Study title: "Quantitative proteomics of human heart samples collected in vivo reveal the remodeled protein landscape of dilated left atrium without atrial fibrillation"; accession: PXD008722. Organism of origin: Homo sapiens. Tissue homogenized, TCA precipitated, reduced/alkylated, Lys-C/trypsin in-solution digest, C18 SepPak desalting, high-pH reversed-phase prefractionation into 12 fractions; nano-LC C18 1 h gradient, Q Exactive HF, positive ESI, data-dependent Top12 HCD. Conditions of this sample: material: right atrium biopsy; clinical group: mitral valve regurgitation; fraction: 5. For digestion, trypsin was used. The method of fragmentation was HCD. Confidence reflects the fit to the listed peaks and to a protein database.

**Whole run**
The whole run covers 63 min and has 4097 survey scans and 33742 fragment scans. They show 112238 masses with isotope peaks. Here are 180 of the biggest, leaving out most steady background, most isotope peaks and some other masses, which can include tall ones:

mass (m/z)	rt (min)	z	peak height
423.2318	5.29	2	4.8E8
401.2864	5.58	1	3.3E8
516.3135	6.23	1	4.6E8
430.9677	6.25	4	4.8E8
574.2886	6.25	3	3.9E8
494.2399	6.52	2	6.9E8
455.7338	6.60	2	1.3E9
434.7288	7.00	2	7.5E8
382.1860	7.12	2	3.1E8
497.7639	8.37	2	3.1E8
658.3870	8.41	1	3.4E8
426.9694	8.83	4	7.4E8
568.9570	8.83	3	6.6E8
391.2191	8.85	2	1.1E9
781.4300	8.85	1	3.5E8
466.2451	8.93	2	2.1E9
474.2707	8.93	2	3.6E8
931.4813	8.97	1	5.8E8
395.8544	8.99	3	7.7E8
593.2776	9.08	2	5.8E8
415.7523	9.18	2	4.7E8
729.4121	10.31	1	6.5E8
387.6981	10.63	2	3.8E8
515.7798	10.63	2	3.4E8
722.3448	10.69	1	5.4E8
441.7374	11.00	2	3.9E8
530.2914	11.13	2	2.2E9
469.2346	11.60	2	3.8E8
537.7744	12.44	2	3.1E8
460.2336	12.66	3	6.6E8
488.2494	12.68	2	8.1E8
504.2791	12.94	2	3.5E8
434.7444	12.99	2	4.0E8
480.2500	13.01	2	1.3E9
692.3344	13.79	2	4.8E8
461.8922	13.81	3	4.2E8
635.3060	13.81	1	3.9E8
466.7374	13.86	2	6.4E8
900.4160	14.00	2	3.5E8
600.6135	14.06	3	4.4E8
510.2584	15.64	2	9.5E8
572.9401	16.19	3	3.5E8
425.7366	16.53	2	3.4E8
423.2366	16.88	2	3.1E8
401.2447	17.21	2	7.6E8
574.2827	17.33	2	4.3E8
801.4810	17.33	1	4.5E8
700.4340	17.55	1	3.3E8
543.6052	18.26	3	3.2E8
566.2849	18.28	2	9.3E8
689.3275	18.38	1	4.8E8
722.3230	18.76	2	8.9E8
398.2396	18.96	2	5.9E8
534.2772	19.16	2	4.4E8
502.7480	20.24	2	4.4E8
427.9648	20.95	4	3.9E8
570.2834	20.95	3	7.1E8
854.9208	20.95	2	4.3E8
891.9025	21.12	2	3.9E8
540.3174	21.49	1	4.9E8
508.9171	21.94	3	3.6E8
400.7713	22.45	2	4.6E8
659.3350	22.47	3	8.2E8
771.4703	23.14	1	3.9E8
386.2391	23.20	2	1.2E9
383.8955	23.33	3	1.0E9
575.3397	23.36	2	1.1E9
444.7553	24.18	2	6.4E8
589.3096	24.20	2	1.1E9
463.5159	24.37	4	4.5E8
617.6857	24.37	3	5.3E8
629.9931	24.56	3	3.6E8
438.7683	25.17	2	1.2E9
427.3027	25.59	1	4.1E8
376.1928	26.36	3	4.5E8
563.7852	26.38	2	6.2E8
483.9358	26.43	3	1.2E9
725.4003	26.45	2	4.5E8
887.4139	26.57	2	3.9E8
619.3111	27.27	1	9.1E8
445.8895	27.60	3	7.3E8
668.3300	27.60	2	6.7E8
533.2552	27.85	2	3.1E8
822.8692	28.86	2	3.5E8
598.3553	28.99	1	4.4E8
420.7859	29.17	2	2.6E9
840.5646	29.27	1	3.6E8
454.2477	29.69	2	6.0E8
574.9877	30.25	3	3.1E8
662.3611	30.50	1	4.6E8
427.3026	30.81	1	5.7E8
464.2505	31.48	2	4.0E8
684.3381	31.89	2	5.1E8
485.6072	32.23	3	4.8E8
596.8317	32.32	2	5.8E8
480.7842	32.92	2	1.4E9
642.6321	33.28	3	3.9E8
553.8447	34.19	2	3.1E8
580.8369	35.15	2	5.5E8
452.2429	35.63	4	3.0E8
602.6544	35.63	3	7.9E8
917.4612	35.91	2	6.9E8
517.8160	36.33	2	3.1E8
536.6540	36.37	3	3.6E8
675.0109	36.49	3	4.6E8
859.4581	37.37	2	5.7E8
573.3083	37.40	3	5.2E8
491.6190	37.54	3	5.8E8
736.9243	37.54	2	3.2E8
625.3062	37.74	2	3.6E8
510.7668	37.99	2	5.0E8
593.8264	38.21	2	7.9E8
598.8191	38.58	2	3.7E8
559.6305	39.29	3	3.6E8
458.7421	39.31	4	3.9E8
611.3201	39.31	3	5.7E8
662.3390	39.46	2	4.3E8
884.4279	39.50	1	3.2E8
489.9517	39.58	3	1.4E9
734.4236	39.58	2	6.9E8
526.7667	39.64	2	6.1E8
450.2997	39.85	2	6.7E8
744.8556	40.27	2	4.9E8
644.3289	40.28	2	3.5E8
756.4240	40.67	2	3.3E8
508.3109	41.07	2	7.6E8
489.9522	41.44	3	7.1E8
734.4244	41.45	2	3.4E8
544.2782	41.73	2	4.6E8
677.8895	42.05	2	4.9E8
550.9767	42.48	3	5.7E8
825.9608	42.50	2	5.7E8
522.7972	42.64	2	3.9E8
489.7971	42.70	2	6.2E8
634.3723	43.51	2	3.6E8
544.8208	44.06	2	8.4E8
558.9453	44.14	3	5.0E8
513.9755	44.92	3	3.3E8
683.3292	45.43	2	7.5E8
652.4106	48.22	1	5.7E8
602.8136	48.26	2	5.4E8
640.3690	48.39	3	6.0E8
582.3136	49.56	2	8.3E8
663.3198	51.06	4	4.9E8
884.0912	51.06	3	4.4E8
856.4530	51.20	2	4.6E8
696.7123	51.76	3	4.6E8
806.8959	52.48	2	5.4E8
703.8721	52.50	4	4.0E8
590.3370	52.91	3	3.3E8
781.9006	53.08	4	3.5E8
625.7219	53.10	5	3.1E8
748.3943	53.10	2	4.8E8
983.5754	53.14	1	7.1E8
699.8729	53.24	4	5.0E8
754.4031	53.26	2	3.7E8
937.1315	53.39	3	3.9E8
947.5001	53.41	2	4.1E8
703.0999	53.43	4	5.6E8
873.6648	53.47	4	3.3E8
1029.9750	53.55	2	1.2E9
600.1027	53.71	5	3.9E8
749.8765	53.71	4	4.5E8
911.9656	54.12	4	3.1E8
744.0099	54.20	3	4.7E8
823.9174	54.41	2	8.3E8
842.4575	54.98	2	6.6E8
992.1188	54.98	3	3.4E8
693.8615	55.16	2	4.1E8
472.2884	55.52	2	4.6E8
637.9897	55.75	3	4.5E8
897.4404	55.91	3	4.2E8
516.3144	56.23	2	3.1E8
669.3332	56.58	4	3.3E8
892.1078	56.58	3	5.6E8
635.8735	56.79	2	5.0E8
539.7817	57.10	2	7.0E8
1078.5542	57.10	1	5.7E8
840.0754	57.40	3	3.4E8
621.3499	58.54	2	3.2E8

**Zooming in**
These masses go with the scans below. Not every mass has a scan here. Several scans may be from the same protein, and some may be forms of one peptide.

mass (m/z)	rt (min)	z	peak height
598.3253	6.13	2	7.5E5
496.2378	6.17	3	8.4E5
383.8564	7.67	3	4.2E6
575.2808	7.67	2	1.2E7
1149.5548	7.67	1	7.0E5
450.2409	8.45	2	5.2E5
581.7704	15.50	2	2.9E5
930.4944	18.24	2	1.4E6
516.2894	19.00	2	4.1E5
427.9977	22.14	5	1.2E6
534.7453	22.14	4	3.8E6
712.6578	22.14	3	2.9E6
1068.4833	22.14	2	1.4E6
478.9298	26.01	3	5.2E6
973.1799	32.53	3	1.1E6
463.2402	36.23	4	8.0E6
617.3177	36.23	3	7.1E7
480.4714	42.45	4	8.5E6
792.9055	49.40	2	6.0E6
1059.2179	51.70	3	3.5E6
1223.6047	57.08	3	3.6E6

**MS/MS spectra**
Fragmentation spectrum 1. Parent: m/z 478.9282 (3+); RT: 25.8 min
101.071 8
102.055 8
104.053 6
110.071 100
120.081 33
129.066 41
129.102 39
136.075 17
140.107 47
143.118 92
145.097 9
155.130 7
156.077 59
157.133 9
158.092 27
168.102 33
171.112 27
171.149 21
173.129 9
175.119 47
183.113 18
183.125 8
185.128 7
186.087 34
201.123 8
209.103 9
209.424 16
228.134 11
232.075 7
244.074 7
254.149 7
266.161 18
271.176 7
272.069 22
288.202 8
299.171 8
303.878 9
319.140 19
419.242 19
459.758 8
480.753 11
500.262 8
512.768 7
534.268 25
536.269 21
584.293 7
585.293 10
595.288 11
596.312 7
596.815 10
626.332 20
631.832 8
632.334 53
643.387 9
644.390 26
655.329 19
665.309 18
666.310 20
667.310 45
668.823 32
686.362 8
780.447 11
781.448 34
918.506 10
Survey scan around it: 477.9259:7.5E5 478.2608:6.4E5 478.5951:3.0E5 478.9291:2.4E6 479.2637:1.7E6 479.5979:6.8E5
Assignment: unassigned

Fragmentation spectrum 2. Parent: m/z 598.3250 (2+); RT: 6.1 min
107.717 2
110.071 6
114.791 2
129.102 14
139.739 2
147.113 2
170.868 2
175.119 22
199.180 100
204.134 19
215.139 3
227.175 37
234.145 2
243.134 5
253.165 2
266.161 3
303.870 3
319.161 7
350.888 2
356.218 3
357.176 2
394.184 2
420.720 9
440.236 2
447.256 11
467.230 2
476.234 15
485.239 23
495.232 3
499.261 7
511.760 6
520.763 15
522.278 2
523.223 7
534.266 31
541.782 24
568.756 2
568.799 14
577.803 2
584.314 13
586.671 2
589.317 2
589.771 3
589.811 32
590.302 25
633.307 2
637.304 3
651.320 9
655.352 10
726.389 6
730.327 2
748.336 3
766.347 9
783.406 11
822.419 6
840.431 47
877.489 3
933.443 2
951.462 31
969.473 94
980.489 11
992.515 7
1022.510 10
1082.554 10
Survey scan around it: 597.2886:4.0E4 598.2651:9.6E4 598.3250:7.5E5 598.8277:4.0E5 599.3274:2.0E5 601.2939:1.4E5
Assignment: IIEGGAAHKDGK (0.99)
From: Disks large homolog 1 (DLG1, Q12959)
Peak assignments: 110.071 [immonium H], 129.102 [y1-H2O], 147.113 [y1], 199.180 [a2], 204.134 [y2], 215.139 [internal-IE-CO], 227.175 [b2], 243.134 [internal-IE], 266.161 [internal-HK], 319.161 [y3], 356.218 [b3], 357.176 [internal-IEGG], 420.720 [y9^2], 447.256 [y4], 476.234 [y10-H2O^2], 485.239 [y10^2], 541.782 [y11^2], 584.314 [y5], 589.317 [precursor-H2O^2], 589.811 [precursor-NH3^2], 655.352 [y6], 726.389 [y7], 783.406 [y8], 822.419 [y9-H2O], 840.431 [y9], 877.489 [b9], 951.462 [y10-H2O], 969.473 [y10], 992.515 [b10], 1082.554 [y11]

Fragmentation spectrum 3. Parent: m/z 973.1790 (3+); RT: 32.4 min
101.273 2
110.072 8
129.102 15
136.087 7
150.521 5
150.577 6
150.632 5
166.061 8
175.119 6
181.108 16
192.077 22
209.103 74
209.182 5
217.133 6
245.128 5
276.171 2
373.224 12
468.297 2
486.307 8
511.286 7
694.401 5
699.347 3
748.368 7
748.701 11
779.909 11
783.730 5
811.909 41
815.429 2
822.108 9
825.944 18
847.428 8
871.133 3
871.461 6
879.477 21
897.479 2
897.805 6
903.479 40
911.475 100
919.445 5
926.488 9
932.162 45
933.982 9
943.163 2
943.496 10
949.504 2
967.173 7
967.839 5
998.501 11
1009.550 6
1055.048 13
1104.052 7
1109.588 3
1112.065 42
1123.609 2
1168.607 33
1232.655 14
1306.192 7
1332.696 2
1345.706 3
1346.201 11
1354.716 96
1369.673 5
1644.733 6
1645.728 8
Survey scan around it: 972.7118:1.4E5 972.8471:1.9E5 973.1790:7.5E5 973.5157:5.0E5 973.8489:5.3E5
Assignment: AHPFKINLESEPQEFKPIGTAHNRR selected as M+1 (0.90)
From: Isoform 2 of PDZ and LIM domain protein 3 (PDLIM3, Q53GG5-2) (or a close relative)
Peak assignments: 110.072 [immonium H], 175.119 [y1], 181.108 [a2], 209.103 [b2], 217.133 [internal-PF-CO], 245.128 [internal-PF], 276.171 [internal-FK], 373.224 [internal-PFK], 486.307 [internal-PFKI], 511.286 [y9^2], 694.401 [b6], 825.944 [y14^2], 871.133 [y22^3], 871.461 [y22^3 13C], 903.479 [y23^3], 933.982 [y16^2], 967.173 [precursor-NH3^3], 998.501 [y17^2], 1055.048 [y18^2], 1112.065 [y19^2], 1168.607 [y20^2], 1232.655 [y21^2], 1306.192 [y22^2], 1346.201 [y23-NH3^2], 1354.716 [y23^2]

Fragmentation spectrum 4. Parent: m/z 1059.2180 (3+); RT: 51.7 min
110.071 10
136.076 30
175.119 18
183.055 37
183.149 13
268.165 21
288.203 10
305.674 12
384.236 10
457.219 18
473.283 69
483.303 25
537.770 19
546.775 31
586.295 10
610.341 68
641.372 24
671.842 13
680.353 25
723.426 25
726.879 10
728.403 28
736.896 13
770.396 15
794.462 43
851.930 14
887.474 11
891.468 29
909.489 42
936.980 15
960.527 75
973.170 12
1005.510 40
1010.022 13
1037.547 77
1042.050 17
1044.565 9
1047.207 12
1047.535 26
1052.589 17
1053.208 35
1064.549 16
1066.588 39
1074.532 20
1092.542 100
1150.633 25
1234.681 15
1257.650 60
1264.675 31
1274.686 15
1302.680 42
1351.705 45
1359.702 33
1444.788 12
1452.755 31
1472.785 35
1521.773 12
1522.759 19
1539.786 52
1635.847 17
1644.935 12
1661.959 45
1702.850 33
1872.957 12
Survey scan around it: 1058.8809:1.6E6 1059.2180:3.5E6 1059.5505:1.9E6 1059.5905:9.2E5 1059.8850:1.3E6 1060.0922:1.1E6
Assignment: RQVVSASYNSPIGLYSTSNIQDALHGQLR selected as M+1 (0.99)
From: Isoform 2 of PDZ and LIM domain protein 3 (PDLIM3, Q53GG5-2) (or a close relative)
Peak assignments: 110.071 [immonium H], 136.076 [immonium Y], 175.119 [y1], 268.165 [internal-PIG], 288.203 [y2], 305.674 [y5^2], 384.236 [b3], 473.283 [y4], 483.303 [b4], 537.770 [b10-H2O^2], 546.775 [b10^2], 586.295 [b11-H2O^2], 610.341 [y5], 641.372 [b6], 671.842 [b13-NH3^2], 680.353 [b13^2], 723.426 [y6], 726.879 [y13^2], 728.403 [b7], 736.896 [b14^2], 770.396 [y14^2], 794.462 [y7], 851.930 [y15^2], 891.468 [b8], 909.489 [y8], 936.980 [y17^2], 1005.510 [b9], 1037.547 [y9], 1042.050 [y19^2], 1053.208 [precursor-NH3^3], 1064.549 [a10], 1074.532 [b10-H2O], 1092.542 [b10], 1150.633 [y10], 1264.675 [y11], 1274.686 [a12], 1302.680 [b12], 1351.705 [y12], 1359.702 [b13], 1444.788 [a14], 1452.755 [y13], 1472.785 [b14], 1521.773 [y14-H2O], 1522.759 [y14-NH3], 1539.786 [y14], 1635.847 [b15], 1702.850 [y15], 1872.957 [y17]

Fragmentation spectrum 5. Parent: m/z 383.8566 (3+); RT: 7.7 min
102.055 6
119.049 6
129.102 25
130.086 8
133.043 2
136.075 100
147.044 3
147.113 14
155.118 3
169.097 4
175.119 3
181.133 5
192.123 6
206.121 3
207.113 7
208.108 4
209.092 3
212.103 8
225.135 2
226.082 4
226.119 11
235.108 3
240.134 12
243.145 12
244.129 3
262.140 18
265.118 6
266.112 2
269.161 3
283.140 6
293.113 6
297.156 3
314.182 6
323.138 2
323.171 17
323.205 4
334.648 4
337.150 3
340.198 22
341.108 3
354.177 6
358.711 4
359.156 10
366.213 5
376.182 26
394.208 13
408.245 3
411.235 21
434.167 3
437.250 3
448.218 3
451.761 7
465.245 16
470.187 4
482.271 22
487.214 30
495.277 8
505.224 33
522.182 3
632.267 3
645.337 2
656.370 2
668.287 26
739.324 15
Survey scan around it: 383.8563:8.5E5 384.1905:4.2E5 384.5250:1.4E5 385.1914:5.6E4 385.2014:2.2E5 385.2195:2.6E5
Assignment: KNPAAYENDK (0.99)
From: Cytochrome b-c1 complex subunit 8 (UQCRQ, O14949)
Peak assignments: 102.055 [immonium E], 129.102 [y1-H2O], 130.086 [y1-NH3], 136.075 [immonium Y], 147.113 [y1], 169.097 [internal-PA], 206.121 [b4^2], 207.113 [internal-AY-CO], 212.103 [internal-NP], 225.135 [b2-H2O], 226.119 [b2-NH3], 235.108 [internal-AY], 240.134 [internal-PAA], 243.145 [b2], 244.129 [y2-H2O], 262.140 [y2], 265.118 [internal-YE-CO], 283.140 [internal-NPA], 293.113 [internal-YE], 323.171 [b6^2], 334.648 [y5^2], 340.198 [b3], 354.177 [internal-NPAA], 359.156 [y3-NH3], 376.182 [y3], 394.208 [b4-NH3], 411.235 [b4], 465.245 [b5-NH3], 482.271 [b5], 487.214 [y4-H2O], 505.224 [y4], 522.182 [internal-YEND], 645.337 [b6], 668.287 [y5], 739.324 [y6]

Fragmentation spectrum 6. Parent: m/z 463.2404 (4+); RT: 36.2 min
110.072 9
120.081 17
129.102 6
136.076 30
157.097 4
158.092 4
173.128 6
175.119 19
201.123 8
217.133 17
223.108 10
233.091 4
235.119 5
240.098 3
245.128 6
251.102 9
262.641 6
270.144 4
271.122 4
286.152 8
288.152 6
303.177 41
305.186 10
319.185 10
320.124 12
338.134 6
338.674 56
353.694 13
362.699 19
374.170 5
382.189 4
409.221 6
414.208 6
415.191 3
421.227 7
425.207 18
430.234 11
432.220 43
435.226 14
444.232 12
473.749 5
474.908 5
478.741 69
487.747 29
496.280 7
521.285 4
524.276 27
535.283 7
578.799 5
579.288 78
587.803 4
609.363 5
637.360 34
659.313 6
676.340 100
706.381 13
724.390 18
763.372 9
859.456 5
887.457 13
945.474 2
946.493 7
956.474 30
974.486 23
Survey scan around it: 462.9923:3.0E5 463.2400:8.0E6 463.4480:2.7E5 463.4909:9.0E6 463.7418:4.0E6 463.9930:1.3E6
Assignment: MRHVISYSLSPFEQR (0.99)
From: Cytochrome b-c1 complex subunit 8 (UQCRQ, O14949)
Peak assignments: 110.072 [immonium H], 120.081 [immonium F], 136.076 [immonium Y], 158.092 [y1-NH3], 173.128 [internal-IS-CO], 175.119 [y1], 201.123 [internal-IS], 217.133 [internal-PF-CO], 223.108 [internal-SY-CO], 233.091 [internal-SY-H2O], 245.128 [internal-PF], 251.102 [internal-SY], 262.641 [b4^2], 271.122 [b2-NH3], 286.152 [y2-NH3], 288.152 [b2], 303.177 [y2], 319.185 [b5^2], 320.124 [internal-SYS-H2O], 338.134 [internal-SYS], 338.674 [y5^2], 353.694 [b6-H2O^2], 362.699 [b6^2], 374.170 [internal-PFE], 382.189 [y6^2], 414.208 [y3-H2O], 415.191 [y3-NH3], 425.207 [b3], 432.220 [y3], 435.226 [b7-H2O^2], 444.232 [b7^2], 478.741 [b8-H2O^2], 487.747 [b8^2], 496.280 [a4], 524.276 [b4], 535.283 [b9-H2O^2], 578.799 [b10-H2O^2], 579.288 [y4], 587.803 [b10^2], 609.363 [a5], 637.360 [b5], 659.313 [y5-NH3], 676.340 [y5], 706.381 [b6-H2O], 724.390 [b6], 763.372 [y6], 859.456 [a7], 887.457 [b7], 945.474 [y8-H2O], 946.493 [a8], 956.474 [b8-H2O], 974.486 [b8]

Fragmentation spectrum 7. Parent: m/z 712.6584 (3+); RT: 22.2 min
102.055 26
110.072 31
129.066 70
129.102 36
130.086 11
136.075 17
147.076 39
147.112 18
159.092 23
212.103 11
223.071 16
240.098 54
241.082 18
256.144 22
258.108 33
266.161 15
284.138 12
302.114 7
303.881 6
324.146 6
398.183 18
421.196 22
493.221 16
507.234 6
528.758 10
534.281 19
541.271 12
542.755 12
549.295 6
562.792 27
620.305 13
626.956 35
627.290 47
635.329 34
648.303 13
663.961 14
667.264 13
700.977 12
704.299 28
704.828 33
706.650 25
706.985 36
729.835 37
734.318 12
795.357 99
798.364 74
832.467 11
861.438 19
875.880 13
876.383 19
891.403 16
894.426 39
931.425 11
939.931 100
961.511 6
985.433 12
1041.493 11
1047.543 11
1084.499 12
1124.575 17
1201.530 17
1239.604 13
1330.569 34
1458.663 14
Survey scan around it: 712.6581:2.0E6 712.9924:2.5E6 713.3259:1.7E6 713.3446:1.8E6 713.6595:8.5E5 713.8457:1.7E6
Assignment: EQPWHKEC(cam)FVC(cam)TAC(cam)RK (0.99)
From: Four and a half LIM domains protein 2 (FHL2, Q14192)
Peak assignments: 102.055 [a1], 110.072 [immonium H], 129.102 [y1-H2O], 130.086 [y1-NH3], 147.112 [y1], 159.092 [immonium W], 240.098 [b2-H2O], 241.082 [b2-NH3], 256.144 [internal-PW-CO], 258.108 [b2], 266.161 [internal-HK], 284.138 [internal-PW], 324.146 [internal-WH], 398.183 [y6^2], 421.196 [internal-PWH], 534.281 [y4], 549.295 [internal-PWHK], 626.956 [y14^3], 627.290 [y14^3 13C], 635.329 [y5], 706.650 [precursor-H2O^3], 706.985 [precursor-NH3^3], 729.835 [y11^2], 795.357 [y6], 798.364 [y12^2], 891.403 [y13^2], 894.426 [y7], 931.425 [y14-NH3^2], 939.931 [y14^2], 1041.493 [y8], 1201.530 [y9], 1330.569 [y10], 1458.663 [y11]
Probably mixed in: WDYEKNEWKK, 2+, precursor 713.34. Ions: 302.114 [b2], 832.467 [y6], 961.511 [y7], 1124.575 [y8], 1239.604 [y9]

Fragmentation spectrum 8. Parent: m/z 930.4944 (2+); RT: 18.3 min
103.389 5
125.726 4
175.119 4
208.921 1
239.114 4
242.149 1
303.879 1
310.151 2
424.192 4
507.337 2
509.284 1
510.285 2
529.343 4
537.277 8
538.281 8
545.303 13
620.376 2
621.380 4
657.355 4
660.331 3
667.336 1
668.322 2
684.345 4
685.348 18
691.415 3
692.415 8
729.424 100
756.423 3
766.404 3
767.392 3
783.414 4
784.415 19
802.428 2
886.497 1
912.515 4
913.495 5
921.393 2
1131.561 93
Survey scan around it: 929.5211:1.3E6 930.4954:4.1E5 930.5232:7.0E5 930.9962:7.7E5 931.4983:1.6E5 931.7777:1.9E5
Assignment: no reliable match

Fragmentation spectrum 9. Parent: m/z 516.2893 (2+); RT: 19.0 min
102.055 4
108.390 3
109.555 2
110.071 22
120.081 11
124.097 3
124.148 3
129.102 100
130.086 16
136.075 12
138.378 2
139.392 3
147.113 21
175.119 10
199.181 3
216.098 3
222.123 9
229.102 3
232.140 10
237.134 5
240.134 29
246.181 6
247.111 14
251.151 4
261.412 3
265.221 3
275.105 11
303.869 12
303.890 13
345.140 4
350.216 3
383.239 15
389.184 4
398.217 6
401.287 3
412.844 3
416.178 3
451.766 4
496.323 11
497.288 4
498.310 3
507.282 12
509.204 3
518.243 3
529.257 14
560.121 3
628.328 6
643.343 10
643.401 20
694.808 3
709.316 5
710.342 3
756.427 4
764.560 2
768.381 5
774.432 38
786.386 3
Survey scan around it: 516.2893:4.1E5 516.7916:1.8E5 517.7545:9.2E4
Assignment: EKMFLHVK (0.99)
From: Complement component C9 (C9, P02748)
Peak assignments: 102.055 [a1], 110.071 [immonium H], 120.081 [immonium F], 129.102 [y1-H2O], 130.086 [y1-NH3], 147.113 [y1], 237.134 [internal-HV], 240.134 [b2-H2O], 246.181 [y2], 251.151 [internal-LH], 350.216 [internal-LHV], 383.239 [y3], 389.184 [b3], 398.217 [internal-FLH], 451.766 [y7^2], 496.323 [y4], 497.288 [internal-FLHV], 507.282 [precursor-H2O^2], 518.243 [b4-H2O], 529.257 [internal-MFLH], 768.381 [b6-H2O], 774.432 [y6]

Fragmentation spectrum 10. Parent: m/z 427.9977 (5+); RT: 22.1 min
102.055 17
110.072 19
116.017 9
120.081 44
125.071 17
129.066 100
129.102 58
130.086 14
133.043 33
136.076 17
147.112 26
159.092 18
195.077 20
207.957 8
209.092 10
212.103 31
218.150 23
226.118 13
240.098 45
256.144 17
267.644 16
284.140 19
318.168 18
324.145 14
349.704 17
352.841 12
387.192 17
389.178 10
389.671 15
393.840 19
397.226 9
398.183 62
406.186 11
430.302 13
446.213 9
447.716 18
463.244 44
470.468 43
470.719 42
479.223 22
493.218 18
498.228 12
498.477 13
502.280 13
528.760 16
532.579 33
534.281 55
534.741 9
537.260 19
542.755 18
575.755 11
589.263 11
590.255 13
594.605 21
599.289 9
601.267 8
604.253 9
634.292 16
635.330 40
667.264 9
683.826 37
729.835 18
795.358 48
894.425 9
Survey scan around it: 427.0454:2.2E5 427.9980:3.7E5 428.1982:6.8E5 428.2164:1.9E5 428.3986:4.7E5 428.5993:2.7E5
Same neutral mass as scan 7, in a different charge state and at about the same time. The peaks in common include scan 7's y1, y4, y5, y6, y6^2, y7 and y11^2.
Assignment: EQPWHKEC(cam)FVC(cam)TAC(cam)RK (0.99)
From: Four and a half LIM domains protein 2 (FHL2, Q14192)
Peak assignments: 102.055 [a1], 110.072 [immonium H], 120.081 [immonium F], 129.102 [y1-H2O], 130.086 [y1-NH3], 133.043 [immonium C(cam)], 147.112 [y1], 159.092 [immonium W], 226.118 [internal-QP], 240.098 [b2-H2O], 256.144 [internal-PW-CO], 267.644 [y4^2], 284.140 [internal-PW], 318.168 [y5^2], 324.145 [internal-WH], 389.178 [y6-H2O^2], 389.671 [y6-NH3^2], 398.183 [y6^2], 446.213 [y3-NH3], 447.716 [y7^2], 463.244 [y3], 532.579 [y12^3], 534.281 [y4], 534.741 [precursor^4], 594.605 [y13^3], 601.267 [y9^2], 635.330 [y5], 729.835 [y11^2], 795.358 [y6], 894.425 [y7]

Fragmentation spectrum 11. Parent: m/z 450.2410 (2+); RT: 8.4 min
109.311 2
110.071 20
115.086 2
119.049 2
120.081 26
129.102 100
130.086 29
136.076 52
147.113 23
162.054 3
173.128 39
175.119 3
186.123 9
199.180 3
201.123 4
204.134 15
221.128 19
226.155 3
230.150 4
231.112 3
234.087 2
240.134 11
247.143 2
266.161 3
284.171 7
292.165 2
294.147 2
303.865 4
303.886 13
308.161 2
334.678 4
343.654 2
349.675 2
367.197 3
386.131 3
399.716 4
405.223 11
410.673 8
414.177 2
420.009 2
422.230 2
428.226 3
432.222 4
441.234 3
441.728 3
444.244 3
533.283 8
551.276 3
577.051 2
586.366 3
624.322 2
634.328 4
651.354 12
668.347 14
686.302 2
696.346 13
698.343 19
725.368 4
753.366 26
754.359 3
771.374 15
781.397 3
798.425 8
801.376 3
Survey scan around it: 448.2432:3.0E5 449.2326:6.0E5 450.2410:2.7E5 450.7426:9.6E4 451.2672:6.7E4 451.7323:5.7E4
Assignment: TFRQYGK (0.99)
From: Protein FAM210A (FAM210A, Q96ND0)
Peak assignments: 120.081 [immonium F], 129.102 [y1-H2O], 130.086 [y1-NH3], 136.076 [immonium Y], 147.113 [y1], 186.123 [y2-H2O], 204.134 [y2], 221.128 [a2], 231.112 [b2-H2O], 367.197 [y3], 399.716 [y6^2], 405.223 [b3], 441.234 [precursor-H2O^2], 441.728 [precursor-NH3^2], 533.283 [b4], 634.328 [y5-NH3], 651.354 [y5], 668.347 [a5], 696.346 [b5], 725.368 [a6], 753.366 [b6], 781.397 [y6-NH3], 798.425 [y6]

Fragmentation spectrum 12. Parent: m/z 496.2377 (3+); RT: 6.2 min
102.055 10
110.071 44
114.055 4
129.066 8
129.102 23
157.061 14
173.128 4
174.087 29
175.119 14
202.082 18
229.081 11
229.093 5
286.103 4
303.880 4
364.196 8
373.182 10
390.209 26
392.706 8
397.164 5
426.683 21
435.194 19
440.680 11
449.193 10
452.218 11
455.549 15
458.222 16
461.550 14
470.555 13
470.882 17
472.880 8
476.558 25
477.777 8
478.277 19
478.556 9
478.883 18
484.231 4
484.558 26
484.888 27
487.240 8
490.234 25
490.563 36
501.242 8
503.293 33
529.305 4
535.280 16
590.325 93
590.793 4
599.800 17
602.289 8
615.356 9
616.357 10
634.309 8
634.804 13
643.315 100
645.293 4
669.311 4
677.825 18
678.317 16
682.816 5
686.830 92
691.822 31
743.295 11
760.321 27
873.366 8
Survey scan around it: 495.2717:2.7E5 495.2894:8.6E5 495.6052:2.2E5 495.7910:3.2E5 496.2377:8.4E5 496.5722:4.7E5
Assignment: NSSEREGHSINTR (0.99)
From: Ataxin-2 (ATXN2, Q99700)
Peak assignments: 102.055 [immonium E], 110.071 [immonium H], 174.087 [a2], 175.119 [y1], 202.082 [b2], 364.196 [y6^2], 373.182 [y3-NH3], 390.209 [y3], 392.706 [y7^2], 440.680 [b8-NH3^2], 449.193 [b8^2], 458.222 [y12^3], 490.234 [precursor-H2O^3], 490.563 [precursor-NH3^3], 503.293 [y4], 535.280 [y9^2], 590.325 [y5], 590.793 [y10-H2O^2], 599.800 [y10^2], 634.309 [y11-H2O^2], 634.804 [y11-NH3^2], 643.315 [y11^2], 677.825 [y12-H2O^2], 678.317 [y12-NH3^2], 686.830 [y12^2], 743.295 [b7-NH3], 760.321 [b7]

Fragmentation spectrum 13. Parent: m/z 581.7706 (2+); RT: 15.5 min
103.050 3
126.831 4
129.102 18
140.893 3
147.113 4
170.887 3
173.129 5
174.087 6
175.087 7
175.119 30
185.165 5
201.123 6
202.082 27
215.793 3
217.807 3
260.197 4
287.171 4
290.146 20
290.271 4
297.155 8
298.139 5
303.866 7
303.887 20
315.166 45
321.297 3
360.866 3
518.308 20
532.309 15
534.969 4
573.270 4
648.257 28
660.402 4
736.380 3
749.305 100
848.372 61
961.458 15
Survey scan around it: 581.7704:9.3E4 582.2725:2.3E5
Assignment: NSLVTGGEDDR (0.99)
From: Cohesin subunit SA-1 (STAG1, Q8WVM7)
Peak assignments: 173.129 [internal-SL-CO], 174.087 [a2], 175.119 [y1], 201.123 [internal-SL], 202.082 [b2], 287.171 [a3], 290.146 [y2], 297.155 [b3-H2O], 298.139 [b3-NH3], 315.166 [b3], 648.257 [y6], 749.305 [y7], 848.372 [y8], 961.458 [y9]

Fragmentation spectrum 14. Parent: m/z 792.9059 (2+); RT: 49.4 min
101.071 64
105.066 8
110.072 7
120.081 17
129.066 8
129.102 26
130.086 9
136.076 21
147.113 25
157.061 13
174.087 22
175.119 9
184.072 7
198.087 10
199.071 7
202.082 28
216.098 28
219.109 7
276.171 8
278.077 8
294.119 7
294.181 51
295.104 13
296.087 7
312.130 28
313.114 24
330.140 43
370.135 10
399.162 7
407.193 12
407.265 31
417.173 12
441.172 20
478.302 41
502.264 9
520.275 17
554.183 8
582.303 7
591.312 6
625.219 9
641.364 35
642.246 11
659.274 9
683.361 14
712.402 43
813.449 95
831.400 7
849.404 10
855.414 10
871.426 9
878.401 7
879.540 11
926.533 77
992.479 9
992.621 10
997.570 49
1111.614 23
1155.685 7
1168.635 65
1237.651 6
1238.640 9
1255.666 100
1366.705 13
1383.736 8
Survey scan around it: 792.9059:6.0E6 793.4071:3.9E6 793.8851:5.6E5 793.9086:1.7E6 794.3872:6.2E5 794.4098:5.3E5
Assignment: NSQSGNALTAYALFK (0.99)
From: Protein FAM210A (FAM210A, Q96ND0)
Peak assignments: 101.071 [immonium Q], 120.081 [immonium F], 129.102 [y1-H2O], 130.086 [y1-NH3], 136.076 [immonium Y], 147.113 [y1], 174.087 [a2], 184.072 [b2-H2O], 198.087 [internal-SQ-H2O], 202.082 [b2], 216.098 [internal-SQ], 276.171 [y2-H2O], 294.181 [y2], 312.130 [b3-H2O], 313.114 [b3-NH3], 330.140 [b3], 399.162 [b4-H2O], 407.193 [internal-TAYA], 407.265 [y3], 417.173 [b4], 478.302 [y4], 641.364 [y5], 642.246 [b7-NH3], 659.274 [b7], 683.361 [y13-H2O^2], 712.402 [y6], 813.449 [y7], 926.533 [y8], 997.570 [y9], 1111.614 [y10], 1168.635 [y11], 1237.651 [y12-H2O], 1238.640 [y12-NH3], 1255.666 [y12], 1366.705 [y13-NH3], 1383.736 [y13]
Probably mixed in: RIGQPTLLLYVDAGPETM(ox)TQR, 3+, precursor 792.42. Ions: 175.119 [y1], 878.401 [y7], 879.540 [b8], 992.621 [b9], 1155.685 [b10]

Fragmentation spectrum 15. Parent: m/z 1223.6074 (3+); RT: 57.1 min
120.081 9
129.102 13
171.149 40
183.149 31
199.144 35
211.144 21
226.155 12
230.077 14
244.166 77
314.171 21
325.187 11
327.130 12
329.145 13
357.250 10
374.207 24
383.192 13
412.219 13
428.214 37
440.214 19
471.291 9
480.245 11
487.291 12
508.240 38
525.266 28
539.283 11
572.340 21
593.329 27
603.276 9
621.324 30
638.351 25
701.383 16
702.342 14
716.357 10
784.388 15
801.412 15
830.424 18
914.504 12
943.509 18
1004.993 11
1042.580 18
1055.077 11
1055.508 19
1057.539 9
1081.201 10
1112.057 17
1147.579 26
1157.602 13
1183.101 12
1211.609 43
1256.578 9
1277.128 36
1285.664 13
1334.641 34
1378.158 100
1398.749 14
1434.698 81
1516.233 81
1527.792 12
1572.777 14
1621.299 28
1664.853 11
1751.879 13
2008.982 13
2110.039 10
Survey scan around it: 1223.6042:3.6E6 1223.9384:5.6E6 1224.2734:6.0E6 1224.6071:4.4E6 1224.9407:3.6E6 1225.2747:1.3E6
Assignment: VVDNPIYLSDMGAALTGAESHELQDVLEETNIPK (0.99)
From: Lon protease homolog, mitochondrial (LONP1, P36776)
Peak assignments: 129.102 [y1-H2O], 171.149 [a2], 183.149 [internal-PI-CO], 199.144 [b2], 211.144 [internal-PI], 226.155 [y2-H2O], 230.077 [internal-DN], 244.166 [y2], 314.171 [b3], 325.187 [internal-NPI], 327.130 [internal-DNP], 329.145 [internal-VDN], 357.250 [y3], 374.207 [internal-PIY], 428.214 [b4], 440.214 [internal-DNPI], 471.291 [y4], 487.291 [internal-PIYL], 508.240 [b5-NH3], 525.266 [b5], 572.340 [y5], 621.324 [b6-NH3], 638.351 [b6], 701.383 [y6], 784.388 [b7-NH3], 801.412 [b7], 830.424 [y7], 914.504 [b8], 943.509 [y8], 1004.993 [y18^2], 1042.580 [y9], 1112.057 [y20^2], 1147.579 [y21^2], 1157.602 [y10], 1183.101 [y22^2], 1211.609 [y23^2], 1277.128 [y24^2], 1285.664 [y11], 1334.641 [y25^2], 1378.158 [y26^2], 1398.749 [y12], 1434.698 [y27^2], 1516.233 [y28^2], 1527.792 [y13], 1572.777 [y29^2], 1621.299 [y30^2], 1664.853 [y14], 1751.879 [y15], 2008.982 [y18], 2110.039 [y19]

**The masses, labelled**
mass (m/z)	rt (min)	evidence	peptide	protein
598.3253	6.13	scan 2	IIEGGAAHKDGK	DLG1
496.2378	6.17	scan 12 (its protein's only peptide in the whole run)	NSSEREGHSINTR	ATXN2 (rests on one peptide)
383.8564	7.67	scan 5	KNPAAYENDK	UQCRQ
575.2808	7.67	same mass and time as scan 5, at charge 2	KNPAAYENDK	UQCRQ
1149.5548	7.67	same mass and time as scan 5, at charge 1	KNPAAYENDK	UQCRQ
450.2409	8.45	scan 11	TFRQYGK	FAM210A
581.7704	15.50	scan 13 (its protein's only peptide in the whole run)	NSLVTGGEDDR	STAG1 (rests on one peptide)
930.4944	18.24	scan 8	no label	-
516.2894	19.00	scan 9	EKMFLHVK	C9
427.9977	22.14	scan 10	EQPWHKEC(cam)FVC(cam)TAC(cam)RK	FHL2
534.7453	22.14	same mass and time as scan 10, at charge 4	EQPWHKEC(cam)FVC(cam)TAC(cam)RK	FHL2
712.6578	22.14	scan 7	EQPWHKEC(cam)FVC(cam)TAC(cam)RK	FHL2
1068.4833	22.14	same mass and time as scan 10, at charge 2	EQPWHKEC(cam)FVC(cam)TAC(cam)RK	FHL2
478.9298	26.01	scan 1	no label	-
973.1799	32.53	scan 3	AHPFKINLESEPQEFKPIGTAHNRR selected as M+1	PDLIM3 (or a close relative)
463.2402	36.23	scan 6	MRHVISYSLSPFEQR	UQCRQ
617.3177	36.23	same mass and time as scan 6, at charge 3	MRHVISYSLSPFEQR	UQCRQ
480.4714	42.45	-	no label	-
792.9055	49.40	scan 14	NSQSGNALTAYALFK	FAM210A
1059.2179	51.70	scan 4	RQVVSASYNSPIGLYSTSNIQDALHGQLR selected as M+1	PDLIM3 (or a close relative)
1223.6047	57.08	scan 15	VVDNPIYLSDMGAALTGAESHELQDVLEETNIPK	LONP1

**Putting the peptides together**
- Scans 3 and 4: 2 peptides of Isoform 2 of PDZ and LIM domain protein 3 (PDLIM3, Q53GG5-2). These scans cover residues 98-122 and 136-164 of its 316 residues. Each could also come from a close relative.
- Scans 5 and 6: 2 peptides of Cytochrome b-c1 complex subunit 8 (UQCRQ, O14949). These scans cover residues 11-25 and 73-82 of its 82 residues.
- Scans 11 and 14: 2 peptides of Protein FAM210A (FAM210A, Q96ND0). These scans cover residues 129-135 and 181-195 of its 272 residues.